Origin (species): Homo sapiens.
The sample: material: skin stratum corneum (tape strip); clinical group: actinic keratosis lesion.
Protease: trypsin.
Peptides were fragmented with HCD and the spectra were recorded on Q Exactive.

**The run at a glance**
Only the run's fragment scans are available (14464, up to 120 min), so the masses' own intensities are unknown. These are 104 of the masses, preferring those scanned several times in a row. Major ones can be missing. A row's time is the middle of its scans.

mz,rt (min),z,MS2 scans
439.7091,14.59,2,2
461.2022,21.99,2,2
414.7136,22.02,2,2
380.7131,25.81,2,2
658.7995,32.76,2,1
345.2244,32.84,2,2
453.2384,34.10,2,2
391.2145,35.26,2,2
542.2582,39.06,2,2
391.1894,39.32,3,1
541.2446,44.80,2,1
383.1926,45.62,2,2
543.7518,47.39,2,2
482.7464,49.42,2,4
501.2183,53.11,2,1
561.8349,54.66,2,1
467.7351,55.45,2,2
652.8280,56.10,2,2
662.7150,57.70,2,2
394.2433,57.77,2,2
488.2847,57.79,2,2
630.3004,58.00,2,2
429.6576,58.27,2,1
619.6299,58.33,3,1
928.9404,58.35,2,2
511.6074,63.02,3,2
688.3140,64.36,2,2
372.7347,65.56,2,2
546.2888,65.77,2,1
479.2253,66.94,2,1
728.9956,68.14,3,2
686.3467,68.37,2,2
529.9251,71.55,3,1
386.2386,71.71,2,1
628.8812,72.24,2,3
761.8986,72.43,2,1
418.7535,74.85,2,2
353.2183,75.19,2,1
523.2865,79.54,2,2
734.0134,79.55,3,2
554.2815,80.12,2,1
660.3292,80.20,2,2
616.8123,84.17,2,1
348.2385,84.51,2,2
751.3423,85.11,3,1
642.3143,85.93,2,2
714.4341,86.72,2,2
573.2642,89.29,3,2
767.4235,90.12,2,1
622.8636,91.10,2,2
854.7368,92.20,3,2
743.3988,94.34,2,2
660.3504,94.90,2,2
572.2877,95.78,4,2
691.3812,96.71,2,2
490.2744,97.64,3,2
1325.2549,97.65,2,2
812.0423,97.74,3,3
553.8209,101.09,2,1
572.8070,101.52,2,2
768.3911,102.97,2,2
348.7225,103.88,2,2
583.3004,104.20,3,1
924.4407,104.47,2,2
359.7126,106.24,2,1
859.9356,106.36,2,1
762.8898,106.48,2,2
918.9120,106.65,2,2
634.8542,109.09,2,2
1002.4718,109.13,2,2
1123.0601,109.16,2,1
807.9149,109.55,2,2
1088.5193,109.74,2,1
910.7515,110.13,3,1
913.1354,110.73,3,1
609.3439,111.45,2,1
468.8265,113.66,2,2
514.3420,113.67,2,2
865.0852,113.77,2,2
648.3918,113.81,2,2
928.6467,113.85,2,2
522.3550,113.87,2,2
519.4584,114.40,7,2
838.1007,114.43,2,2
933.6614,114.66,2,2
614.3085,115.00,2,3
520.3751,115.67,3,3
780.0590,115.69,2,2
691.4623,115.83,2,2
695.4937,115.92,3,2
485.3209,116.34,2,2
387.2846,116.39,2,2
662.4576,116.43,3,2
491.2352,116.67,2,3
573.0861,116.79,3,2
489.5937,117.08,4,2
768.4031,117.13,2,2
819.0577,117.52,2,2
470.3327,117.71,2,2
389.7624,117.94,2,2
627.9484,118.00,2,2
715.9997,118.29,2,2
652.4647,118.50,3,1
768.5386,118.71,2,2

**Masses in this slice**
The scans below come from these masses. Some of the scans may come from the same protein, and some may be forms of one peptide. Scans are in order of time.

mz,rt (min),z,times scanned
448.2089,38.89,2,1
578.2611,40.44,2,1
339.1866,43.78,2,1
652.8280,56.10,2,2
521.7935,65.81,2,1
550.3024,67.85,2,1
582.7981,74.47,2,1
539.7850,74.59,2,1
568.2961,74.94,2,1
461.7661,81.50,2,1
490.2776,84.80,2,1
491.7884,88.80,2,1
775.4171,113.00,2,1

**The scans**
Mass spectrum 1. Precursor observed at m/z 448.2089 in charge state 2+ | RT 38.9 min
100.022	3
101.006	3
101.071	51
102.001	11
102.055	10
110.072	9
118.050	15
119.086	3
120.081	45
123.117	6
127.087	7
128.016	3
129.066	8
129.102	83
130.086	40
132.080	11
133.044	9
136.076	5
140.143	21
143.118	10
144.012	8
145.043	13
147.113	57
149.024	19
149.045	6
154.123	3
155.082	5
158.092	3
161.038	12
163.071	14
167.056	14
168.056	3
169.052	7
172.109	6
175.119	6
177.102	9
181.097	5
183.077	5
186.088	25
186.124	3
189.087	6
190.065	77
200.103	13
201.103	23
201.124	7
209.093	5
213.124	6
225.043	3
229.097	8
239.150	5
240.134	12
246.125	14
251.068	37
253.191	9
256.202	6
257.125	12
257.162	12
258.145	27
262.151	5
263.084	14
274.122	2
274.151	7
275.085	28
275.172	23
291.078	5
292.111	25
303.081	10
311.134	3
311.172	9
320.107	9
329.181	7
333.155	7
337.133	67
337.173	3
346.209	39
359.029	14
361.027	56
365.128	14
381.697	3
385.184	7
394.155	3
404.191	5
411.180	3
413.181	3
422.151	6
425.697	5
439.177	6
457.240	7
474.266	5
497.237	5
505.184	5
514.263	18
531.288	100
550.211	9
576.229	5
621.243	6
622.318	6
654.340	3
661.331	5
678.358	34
Ranking: {"[+57.0215]-C[+57.0215]FGQAQK": "favoured"}
Protein: Alpha-2-macroglobulin-like protein 1 (A2ML1, A8K2U0), if the peptide is right
Fragment ions: 147.113: y1 +K | 275.172: y2 +Q | 346.209: y3 +A | 474.266: y4 +Q | 531.288: y5 +G | 678.358: y6 +F | 365.128: b2 +[+57.0215]-C[+57.0215]F | 422.151: b3 +G | 550.211: b4 +Q | 621.243: b5 +A | 129.102: y1-H2O | 130.086: y1-NH3 | 257.162: y2-H2O | 258.145: y2-NH3 | 329.181: y3-NH3 | 457.240: y4-NH3 | 514.263: y5-NH3 | 661.331: y6-NH3 | 190.065: a1 | 337.133: a2 | 394.155: a3 | 158.092: internal-GQ-CO | 172.109: internal-QA-CO | 186.088: internal-GQ | 200.103: internal-QA | 257.125: internal-GQA | 333.155: internal-FGQ | 385.184: internal-GQAQ | 404.191: internal-FGQA | 101.071: immonium Q | 120.081: immonium F | 133.044: immonium C(cam)

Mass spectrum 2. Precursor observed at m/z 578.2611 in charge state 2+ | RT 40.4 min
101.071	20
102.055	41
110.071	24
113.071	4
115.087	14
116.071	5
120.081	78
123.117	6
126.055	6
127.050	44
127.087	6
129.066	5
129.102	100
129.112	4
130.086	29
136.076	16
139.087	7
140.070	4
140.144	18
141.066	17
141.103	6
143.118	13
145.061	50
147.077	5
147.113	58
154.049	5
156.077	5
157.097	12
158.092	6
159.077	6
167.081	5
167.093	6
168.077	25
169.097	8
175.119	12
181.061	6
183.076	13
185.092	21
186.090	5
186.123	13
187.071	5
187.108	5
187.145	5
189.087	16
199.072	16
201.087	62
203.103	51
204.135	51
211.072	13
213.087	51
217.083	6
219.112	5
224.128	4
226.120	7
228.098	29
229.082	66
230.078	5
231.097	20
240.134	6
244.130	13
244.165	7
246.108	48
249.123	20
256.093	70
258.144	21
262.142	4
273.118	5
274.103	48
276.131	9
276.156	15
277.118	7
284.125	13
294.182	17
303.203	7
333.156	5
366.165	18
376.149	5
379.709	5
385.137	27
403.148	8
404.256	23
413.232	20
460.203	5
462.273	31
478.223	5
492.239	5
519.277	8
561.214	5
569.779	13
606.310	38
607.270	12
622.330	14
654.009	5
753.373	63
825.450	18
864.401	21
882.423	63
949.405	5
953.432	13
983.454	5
Ranking: {"[+57.0215]-DTEFSDKEK": "probable", "D[+57.0215]TEFSDKEK": "outside chance"}
The site of the modification is ambiguous.
Protein: Isoform 2 of Interleukin-36 beta (IL36B, Q9NZH7-2) (or a close relative)
Fragment ions for the first candidate: 147.113: y1 +K | 276.156: y2 +E | 404.256: y3 +K | 519.277: y4 +D | 606.310: y5 +S | 753.373: y6 +F | 882.423: y7 +E | 983.454: y8 +T | 492.239: y8++ | 274.103: b2 +[+57.0215]-DT | 403.148: b3 +E | 129.102: y1-H2O | 130.086: y1-NH3 | 258.144: y2-H2O | 864.401: y7-H2O | 256.093: b2-H2O | 385.137: b3-H2O | 145.061: a1 | 246.108: a2 | 460.203: internal-SDKE | 102.055: immonium E | 120.081: immonium F

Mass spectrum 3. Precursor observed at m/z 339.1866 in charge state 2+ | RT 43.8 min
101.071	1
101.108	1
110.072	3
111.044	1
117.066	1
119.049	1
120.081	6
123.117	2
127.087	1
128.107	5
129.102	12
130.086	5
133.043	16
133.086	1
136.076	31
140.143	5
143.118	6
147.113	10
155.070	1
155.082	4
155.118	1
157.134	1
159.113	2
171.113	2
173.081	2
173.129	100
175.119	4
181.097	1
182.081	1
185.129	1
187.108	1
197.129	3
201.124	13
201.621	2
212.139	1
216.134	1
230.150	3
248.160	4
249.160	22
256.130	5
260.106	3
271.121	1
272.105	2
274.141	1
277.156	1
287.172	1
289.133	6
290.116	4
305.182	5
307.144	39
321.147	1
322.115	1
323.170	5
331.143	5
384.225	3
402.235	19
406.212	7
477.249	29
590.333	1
Ranking: not identified

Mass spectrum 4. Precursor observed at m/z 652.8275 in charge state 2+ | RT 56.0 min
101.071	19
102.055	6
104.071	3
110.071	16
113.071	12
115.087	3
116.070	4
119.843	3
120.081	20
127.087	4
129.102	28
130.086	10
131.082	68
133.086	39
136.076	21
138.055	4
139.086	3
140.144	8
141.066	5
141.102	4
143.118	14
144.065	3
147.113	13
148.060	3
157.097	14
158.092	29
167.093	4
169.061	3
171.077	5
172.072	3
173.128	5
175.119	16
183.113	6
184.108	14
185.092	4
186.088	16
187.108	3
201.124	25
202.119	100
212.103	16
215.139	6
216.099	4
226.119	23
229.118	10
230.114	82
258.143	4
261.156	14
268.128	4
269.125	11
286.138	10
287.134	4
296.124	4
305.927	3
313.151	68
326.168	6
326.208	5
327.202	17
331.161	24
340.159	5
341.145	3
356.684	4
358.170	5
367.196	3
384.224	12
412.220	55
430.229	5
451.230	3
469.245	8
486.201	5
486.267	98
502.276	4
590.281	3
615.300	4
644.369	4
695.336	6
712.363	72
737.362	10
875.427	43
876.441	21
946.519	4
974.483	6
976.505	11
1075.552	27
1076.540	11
Ranking: {"[+57.0215]-TATVYPEPQNK": "favoured"}
Protein: NADP-dependent malic enzyme (ME1, P48163), if the peptide is right
Fragment ions: 147.113: y1 +K | 261.156: y2 +N | 486.267: y4 +PQ | 712.363: y6 +PE | 356.684: y6++ | 875.427: y7 +Y | 230.114: b2 +[+57.0215]-TA | 331.161: b3 +T | 430.229: b4 +V | 129.102: y1-H2O | 130.086: y1-NH3 | 469.245: y4-NH3 | 695.336: y6-NH3 | 212.103: b2-H2O | 313.151: b3-H2O | 412.220: b4-H2O | 131.082: a1 | 202.119: a2 | 173.128: internal-TV-CO | 183.113: internal-TV-H2O | 201.124: internal-TV | 226.119: internal-PQ | 340.159: internal-PQN | 101.071: immonium Q | 102.055: immonium E | 136.076: immonium Y

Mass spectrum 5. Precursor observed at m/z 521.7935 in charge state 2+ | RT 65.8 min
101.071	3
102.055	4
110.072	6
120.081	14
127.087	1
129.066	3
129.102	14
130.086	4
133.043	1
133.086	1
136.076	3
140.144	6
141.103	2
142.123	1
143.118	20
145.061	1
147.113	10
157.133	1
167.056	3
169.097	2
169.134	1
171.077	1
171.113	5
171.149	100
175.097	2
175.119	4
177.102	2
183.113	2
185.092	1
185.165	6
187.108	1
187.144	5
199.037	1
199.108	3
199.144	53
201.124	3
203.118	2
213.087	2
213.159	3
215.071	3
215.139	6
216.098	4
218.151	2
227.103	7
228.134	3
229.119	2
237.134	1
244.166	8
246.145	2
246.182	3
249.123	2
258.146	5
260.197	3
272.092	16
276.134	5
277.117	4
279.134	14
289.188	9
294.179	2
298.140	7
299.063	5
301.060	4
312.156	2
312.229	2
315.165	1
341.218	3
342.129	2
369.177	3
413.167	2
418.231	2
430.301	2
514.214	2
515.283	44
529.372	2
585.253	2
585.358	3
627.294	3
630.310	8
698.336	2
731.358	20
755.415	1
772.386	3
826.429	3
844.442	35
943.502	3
Ranking: {"VVLTDPEAAK": "secure"}
Protein: Lysosomal acid glucosylceramidase (GBA1, P04062)
Fragment ions: 147.113: y1 +K | 218.151: y2 +A | 289.188: y3 +A | 418.231: y4 +E | 515.283: y5 +P | 258.146: y5++ | 630.310: y6 +D | 731.358: y7 +T | 844.442: y8 +L | 943.502: y9 +V | 199.144: b2 +VV | 312.229: b3 +L | 129.102: y1-H2O | 130.086: y1-NH3 | 201.124: y2-NH3 | 826.429: y8-H2O | 171.149: a2 | 185.092: internal-DP-CO | 185.165: internal-VL-CO | 187.144: internal-LT-CO | 199.108: internal-PE-CO | 213.087: internal-DP | 213.159: internal-VL | 215.139: internal-LT | 227.103: internal-PE | 298.140: internal-PEA | 342.129: internal-DPE | 369.177: internal-PEAA | 413.167: internal-DPEA | 102.055: immonium E

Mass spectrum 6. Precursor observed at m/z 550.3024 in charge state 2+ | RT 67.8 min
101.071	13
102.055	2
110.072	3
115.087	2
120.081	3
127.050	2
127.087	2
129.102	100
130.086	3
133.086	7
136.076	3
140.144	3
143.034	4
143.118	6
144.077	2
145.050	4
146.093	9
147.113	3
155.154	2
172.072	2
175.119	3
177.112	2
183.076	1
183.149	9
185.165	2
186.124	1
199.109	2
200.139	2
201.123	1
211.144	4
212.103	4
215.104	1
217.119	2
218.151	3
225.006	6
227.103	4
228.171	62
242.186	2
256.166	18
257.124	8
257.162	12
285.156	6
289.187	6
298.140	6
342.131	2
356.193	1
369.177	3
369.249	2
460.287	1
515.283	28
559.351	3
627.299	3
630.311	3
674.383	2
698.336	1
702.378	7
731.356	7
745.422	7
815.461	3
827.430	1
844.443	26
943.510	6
Compared with scan 5, this peptide measures about 57.02 Da heavier. The peaks in common include that scan's y1, y2, y3, y5, y6, y7, y8 and y9. Shifted by that mass: scan 5's b2 to 256.166, b3 to 369.249.
Ranking: {"[+57.0215]-VVLTDPEAAK": "probable"}
Protein: Lysosomal acid glucosylceramidase (GBA1, P04062)
Fragment ions: 147.113: y1 +K | 218.151: y2 +A | 289.187: y3 +A | 515.283: y5 +PE | 630.311: y6 +D | 731.356: y7 +T | 844.443: y8 +L | 943.510: y9 +V | 256.166: b2 +[+57.0215]-VV | 369.249: b3 +L | 130.086: y1-NH3 | 200.139: y2-H2O | 201.123: y2-NH3 | 129.102: a1 | 228.171: a2 | 199.109: internal-PE-CO | 227.103: internal-PE | 298.140: internal-PEA | 342.131: internal-DPE | 369.177: internal-PEAA | 102.055: immonium E

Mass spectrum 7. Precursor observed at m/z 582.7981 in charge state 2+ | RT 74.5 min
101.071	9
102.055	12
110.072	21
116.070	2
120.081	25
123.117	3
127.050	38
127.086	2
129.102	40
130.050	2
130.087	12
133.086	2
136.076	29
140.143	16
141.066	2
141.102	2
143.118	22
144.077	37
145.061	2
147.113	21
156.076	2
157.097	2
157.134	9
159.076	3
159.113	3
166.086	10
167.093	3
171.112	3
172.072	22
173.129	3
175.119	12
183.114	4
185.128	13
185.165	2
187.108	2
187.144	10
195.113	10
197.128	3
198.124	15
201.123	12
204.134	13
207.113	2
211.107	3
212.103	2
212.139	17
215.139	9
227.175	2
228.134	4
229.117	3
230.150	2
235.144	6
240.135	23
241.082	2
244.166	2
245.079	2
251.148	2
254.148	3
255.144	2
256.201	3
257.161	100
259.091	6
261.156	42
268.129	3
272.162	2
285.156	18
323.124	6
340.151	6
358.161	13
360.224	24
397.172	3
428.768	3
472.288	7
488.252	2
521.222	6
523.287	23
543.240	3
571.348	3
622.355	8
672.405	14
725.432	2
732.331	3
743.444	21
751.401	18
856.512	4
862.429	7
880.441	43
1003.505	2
Ranking: {"[+57.0215]-NIEEVYVGGK": "probable"}
Protein: Guanine deaminase (GDA, Q9Y2T3)
Fragment ions: 147.113: y1 +K | 204.134: y2 +G | 261.156: y3 +G | 360.224: y4 +V | 523.287: y5 +Y | 622.355: y6 +V | 751.401: y7 +E | 880.441: y8 +E | 172.072: b1 +[+57.0215]-N | 285.156: b2 +I | 543.240: b4 +EE | 129.102: y1-H2O | 130.087: y1-NH3 | 187.108: y2-NH3 | 862.429: y8-H2O | 268.129: b2-NH3 | 397.172: b3-NH3 | 144.077: a1 | 257.161: a2 | 157.097: internal-VG | 201.123: internal-EV-CO | 211.107: internal-EV-H2O | 229.117: internal-EV | 241.082: internal-EE-H2O | 259.091: internal-EE | 340.151: internal-EEV-H2O | 358.161: internal-EEV | 521.222: internal-EEVY | 102.055: immonium E | 136.076: immonium Y

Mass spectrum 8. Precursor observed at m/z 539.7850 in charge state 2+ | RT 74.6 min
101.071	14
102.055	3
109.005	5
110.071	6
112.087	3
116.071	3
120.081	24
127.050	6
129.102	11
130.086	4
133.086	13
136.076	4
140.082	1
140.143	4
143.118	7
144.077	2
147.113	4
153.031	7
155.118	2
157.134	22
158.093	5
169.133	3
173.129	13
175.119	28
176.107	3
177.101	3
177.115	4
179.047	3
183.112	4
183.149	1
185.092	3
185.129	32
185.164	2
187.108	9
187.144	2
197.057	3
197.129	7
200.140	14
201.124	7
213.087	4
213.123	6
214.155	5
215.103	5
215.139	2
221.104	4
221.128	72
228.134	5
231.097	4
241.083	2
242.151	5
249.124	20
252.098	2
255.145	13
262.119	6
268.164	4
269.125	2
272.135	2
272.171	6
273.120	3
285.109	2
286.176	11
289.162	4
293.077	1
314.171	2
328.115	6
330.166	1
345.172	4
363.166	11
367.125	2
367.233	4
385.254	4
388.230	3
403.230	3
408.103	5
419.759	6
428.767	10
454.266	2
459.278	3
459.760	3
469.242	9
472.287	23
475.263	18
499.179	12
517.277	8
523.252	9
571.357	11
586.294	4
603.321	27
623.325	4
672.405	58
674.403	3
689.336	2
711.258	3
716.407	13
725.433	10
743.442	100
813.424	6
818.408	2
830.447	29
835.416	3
Ranking: {"TFNIQSVNR": "secure"}
Protein: Alpha-2-macroglobulin-like protein 1 (A2ML1, A8K2U0)
Fragment ions: 175.119: y1 +R | 289.162: y2 +N | 388.230: y3 +V | 475.263: y4 +S | 603.321: y5 +Q | 716.407: y6 +I | 830.447: y7 +N | 249.124: b2 +TF | 363.166: b3 +N | 158.093: y1-NH3 | 272.135: y2-NH3 | 813.424: y7-NH3 | 586.294: b5-H2O | 221.128: a2 | 101.071: immonium Q | 112.087: immonium R-NH3 | 120.081: immonium F

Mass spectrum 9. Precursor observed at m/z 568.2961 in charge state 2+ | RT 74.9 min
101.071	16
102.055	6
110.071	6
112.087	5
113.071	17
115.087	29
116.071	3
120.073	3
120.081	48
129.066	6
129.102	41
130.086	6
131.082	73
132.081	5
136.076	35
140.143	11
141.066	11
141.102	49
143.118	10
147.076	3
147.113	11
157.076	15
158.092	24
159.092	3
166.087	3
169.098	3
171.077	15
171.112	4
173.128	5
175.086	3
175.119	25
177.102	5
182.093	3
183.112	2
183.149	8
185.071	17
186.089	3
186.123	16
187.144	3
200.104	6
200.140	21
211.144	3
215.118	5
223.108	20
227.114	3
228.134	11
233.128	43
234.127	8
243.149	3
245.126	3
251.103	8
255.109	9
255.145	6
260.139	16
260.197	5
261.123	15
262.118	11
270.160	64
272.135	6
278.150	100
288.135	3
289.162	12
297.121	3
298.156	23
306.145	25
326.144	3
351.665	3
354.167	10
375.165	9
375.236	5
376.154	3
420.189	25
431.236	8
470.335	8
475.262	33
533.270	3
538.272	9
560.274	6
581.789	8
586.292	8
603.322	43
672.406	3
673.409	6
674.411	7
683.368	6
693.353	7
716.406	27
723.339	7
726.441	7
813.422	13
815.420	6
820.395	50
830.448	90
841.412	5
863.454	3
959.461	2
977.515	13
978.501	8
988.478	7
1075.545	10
Against scan 8, the neutral mass is about 57.02 Da heavier. Recurring here: scan 8's y1, y2, y4, y5, y6 and y7. Moved by the same mass: scan 8's b2 to 306.145, b3 to 420.189.
Ranking: {"[+57.0215]-TFNIQSVNR": "favoured"}
Protein: Alpha-2-macroglobulin-like protein 1 (A2ML1, A8K2U0), if the peptide is right
Fragment ions: 175.119: y1 +R | 289.162: y2 +N | 475.262: y4 +SV | 603.322: y5 +Q | 716.406: y6 +I | 830.448: y7 +N | 977.515: y8 +F | 306.145: b2 +[+57.0215]-TF | 420.189: b3 +N | 533.270: b4 +I | 158.092: y1-NH3 | 272.135: y2-NH3 | 586.292: y5-NH3 | 813.422: y7-NH3 | 288.135: b2-H2O | 131.082: a1 | 278.150: a2 | 101.071: immonium Q | 112.087: immonium R-NH3 | 120.081: immonium F

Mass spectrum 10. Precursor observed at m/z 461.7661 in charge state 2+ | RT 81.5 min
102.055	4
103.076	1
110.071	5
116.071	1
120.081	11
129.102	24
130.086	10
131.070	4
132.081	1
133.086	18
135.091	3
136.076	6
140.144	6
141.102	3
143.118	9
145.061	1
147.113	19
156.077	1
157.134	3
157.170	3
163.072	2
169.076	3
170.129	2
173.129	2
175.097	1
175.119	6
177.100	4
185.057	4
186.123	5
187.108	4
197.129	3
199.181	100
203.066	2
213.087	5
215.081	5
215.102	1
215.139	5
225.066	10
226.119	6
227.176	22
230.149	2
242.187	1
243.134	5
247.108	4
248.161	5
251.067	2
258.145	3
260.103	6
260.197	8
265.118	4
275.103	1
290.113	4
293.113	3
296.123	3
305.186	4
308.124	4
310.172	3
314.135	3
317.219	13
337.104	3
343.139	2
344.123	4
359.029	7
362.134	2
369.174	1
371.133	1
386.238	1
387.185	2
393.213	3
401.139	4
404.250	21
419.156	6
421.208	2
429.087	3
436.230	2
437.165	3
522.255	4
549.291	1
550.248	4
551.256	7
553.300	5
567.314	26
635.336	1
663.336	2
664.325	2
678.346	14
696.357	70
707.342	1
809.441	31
Ranking: {"LLEYSGLK": "secure"}
Protein: Alpha-2-macroglobulin-like protein 1 (A2ML1, A8K2U0)
Fragment ions: 147.113: y1 +K | 260.197: y2 +L | 317.219: y3 +G | 404.250: y4 +S | 567.314: y5 +Y | 696.357: y6 +E | 809.441: y7 +L | 227.176: b2 +LL | 663.336: b6 | 129.102: y1-H2O | 130.086: y1-NH3 | 242.187: y2-H2O | 386.238: y4-H2O | 678.346: y6-H2O | 199.181: a2 | 635.336: a6 | 145.061: internal-SG | 215.139: internal-LE-CO | 243.134: internal-LE | 258.145: internal-SGL | 265.118: internal-EY-CO | 275.103: internal-EY-H2O | 290.113: internal-YSG-H2O | 293.113: internal-EY | 308.124: internal-YSG | 421.208: internal-YSGL | 437.165: internal-EYSG | 102.055: immonium E | 136.076: immonium Y

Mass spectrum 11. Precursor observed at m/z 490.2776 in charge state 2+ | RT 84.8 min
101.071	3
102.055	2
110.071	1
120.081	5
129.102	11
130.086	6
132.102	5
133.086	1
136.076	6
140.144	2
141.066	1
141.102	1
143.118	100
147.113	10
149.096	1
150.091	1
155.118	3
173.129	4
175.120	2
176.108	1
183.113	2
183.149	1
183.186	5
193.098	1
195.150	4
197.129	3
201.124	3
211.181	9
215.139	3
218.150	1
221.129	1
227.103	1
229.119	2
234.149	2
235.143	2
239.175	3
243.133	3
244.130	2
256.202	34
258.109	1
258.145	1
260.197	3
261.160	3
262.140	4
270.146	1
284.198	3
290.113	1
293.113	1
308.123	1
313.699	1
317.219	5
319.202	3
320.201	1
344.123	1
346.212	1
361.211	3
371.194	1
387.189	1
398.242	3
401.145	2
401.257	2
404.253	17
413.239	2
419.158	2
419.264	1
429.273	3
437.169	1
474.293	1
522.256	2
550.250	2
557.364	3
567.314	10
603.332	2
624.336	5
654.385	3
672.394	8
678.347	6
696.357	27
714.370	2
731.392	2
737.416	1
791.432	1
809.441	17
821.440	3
Against scan 10, the neutral mass is about 57.02 Da heavier. Recurring here: scan 10's y1, y2, y3, y4, y5, y6 and y7. Shifted by that mass: scan 10's b2 to 284.198.
Ranking: {"[+57.0215]-LLEYSGLK": "probable"}
Protein: Alpha-2-macroglobulin-like protein 1 (A2ML1, A8K2U0)
Fragment ions: 147.113: y1 +K | 260.197: y2 +L | 317.219: y3 +G | 404.253: y4 +S | 567.314: y5 +Y | 696.357: y6 +E | 809.441: y7 +L | 284.198: b2 +[+57.0215]-LL | 413.239: b3 +E | 129.102: y1-H2O | 130.086: y1-NH3 | 678.347: y6-H2O | 791.432: y7-H2O | 143.118: a1 | 256.202: a2 | 215.139: internal-LE-CO | 243.133: internal-LE | 258.145: internal-SGL | 290.113: internal-YSG-H2O | 293.113: internal-EY | 308.123: internal-YSG | 437.169: internal-EYSG | 102.055: immonium E | 136.076: immonium Y

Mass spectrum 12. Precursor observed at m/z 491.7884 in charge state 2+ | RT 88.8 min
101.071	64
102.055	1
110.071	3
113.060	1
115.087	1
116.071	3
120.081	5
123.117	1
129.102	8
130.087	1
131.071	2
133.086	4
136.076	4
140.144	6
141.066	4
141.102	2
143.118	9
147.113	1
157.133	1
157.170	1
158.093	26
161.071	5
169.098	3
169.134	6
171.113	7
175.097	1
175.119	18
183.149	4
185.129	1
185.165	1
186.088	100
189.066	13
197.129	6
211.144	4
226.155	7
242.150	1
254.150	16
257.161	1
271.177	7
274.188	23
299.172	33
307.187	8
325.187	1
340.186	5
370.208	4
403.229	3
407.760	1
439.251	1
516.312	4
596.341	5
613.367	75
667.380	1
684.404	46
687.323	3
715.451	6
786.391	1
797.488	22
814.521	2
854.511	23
Ranking: {"[+57.0215]-AGLAPLEVR": "probable"}
Protein: Filamin-B (FLNB, O75369)
Fragment ions: 175.119: y1 +R | 274.188: y2 +V | 403.229: y3 +E | 516.312: y4 +L | 613.367: y5 +P | 307.187: y5++ | 684.404: y6 +A | 797.488: y7 +L | 854.511: y8 +G | 186.088: b2 +[+57.0215]-AG | 299.172: b3 +L | 370.208: b4 +A | 257.161: y2-NH3 | 596.341: y5-NH3 | 667.380: y6-NH3 | 101.071: a1 | 158.093: a2 | 271.177: a3 | 141.102: internal-AP-CO | 143.118: internal-GL-CO | 157.133: internal-LA-CO | 169.098: internal-AP | 171.113: internal-GL | 183.149: internal-PL-CO | 185.129: internal-LA | 211.144: internal-PL | 242.150: internal-GLA | 340.186: internal-PLE | 102.055: immonium E

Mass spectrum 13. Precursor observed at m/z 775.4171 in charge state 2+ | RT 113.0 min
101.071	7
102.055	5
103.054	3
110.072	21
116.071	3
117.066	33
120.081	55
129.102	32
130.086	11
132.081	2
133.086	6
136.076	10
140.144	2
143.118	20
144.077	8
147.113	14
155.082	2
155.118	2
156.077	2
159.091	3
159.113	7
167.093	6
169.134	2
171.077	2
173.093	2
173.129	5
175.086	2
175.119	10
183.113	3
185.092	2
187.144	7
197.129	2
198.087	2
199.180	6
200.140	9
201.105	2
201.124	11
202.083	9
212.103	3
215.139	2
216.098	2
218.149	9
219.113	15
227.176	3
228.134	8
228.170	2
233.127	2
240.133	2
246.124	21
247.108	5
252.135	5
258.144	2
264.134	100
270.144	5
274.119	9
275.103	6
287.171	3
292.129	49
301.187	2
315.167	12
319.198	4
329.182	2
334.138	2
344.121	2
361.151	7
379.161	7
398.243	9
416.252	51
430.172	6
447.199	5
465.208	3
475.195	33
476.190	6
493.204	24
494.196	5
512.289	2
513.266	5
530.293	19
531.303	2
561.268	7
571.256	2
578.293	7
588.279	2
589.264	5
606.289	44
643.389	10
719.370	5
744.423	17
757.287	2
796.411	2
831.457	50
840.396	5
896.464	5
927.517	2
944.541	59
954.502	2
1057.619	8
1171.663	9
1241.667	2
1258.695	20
Ranking: {"[+57.0215]-SFSNIISTLNPTAK": "favoured"}
Protein: Glutaminyl-peptide cyclotransferase (QPCT, Q16769), if the peptide is right
Fragment ions: 147.113: y1 +K | 218.149: y2 +A | 319.198: y3 +T | 416.252: y4 +P | 530.293: y5 +N | 744.423: y7 +TL | 831.457: y8 +S | 944.541: y9 +I | 1057.619: y10 +I | 1171.663: y11 +N | 1258.695: y12 +S | 292.129: b2 +[+57.0215]-SF | 379.161: b3 +S | 493.204: b4 +N | 606.289: b5 +I | 719.370: b6 +I | 129.102: y1-H2O | 130.086: y1-NH3 | 200.140: y2-H2O | 201.124: y2-NH3 | 301.187: y3-H2O | 398.243: y4-H2O | 513.266: y5-NH3 | 927.517: y9-NH3 | 1241.667: y12-NH3 | 274.119: b2-H2O | 361.151: b3-H2O | 475.195: b4-H2O | 588.279: b5-H2O | 589.264: b5-NH3 | 117.066: a1 | 264.134: a2 | 465.208: a4 | 578.293: a5 | 155.082: internal-TA-H2O | 173.093: internal-TA | 187.144: internal-TL-CO | 197.129: internal-TL-H2O | 199.180: internal-II-CO | 202.083: internal-SN | 212.103: internal-NP | 215.139: internal-TL | 227.176: internal-II | 228.134: internal-NI | 252.135: internal-PTA-H2O | 270.144: internal-PTA | 315.167: internal-SNI | 329.182: internal-TLN | 120.081: immonium F

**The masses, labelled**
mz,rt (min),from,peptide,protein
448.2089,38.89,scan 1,[+57.0215]-C[+57.0215]FGQAQK (uncertain),"A2ML1, if the peptide is right"
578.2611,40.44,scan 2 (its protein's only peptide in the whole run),[+57.0215]-DTEFSDKEK (site uncertain),IL36B (or a close relative) (rests on one peptide)
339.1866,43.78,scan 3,unknown,-
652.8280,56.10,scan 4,[+57.0215]-TATVYPEPQNK (uncertain),"ME1, if the peptide is right"
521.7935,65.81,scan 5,VVLTDPEAAK,GBA1
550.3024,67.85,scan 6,[+57.0215]-VVLTDPEAAK,GBA1
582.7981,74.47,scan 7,[+57.0215]-NIEEVYVGGK,GDA
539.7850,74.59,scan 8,TFNIQSVNR,A2ML1
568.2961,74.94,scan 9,[+57.0215]-TFNIQSVNR (uncertain),"A2ML1, if the peptide is right"
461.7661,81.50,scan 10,LLEYSGLK,A2ML1
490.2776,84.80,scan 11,[+57.0215]-LLEYSGLK,A2ML1
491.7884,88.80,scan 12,[+57.0215]-AGLAPLEVR,FLNB
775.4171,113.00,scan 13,[+57.0215]-SFSNIISTLNPTAK (uncertain),"QPCT, if the peptide is right"

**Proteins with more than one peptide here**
- Scans 8, 10 and 11: 2 peptides of Alpha-2-macroglobulin-like protein 1 (A2ML1, A8K2U0). These scans cover residues 65-72 and 1275-1283 of its 1454 residues. Scans 1 and 9 may belong here too.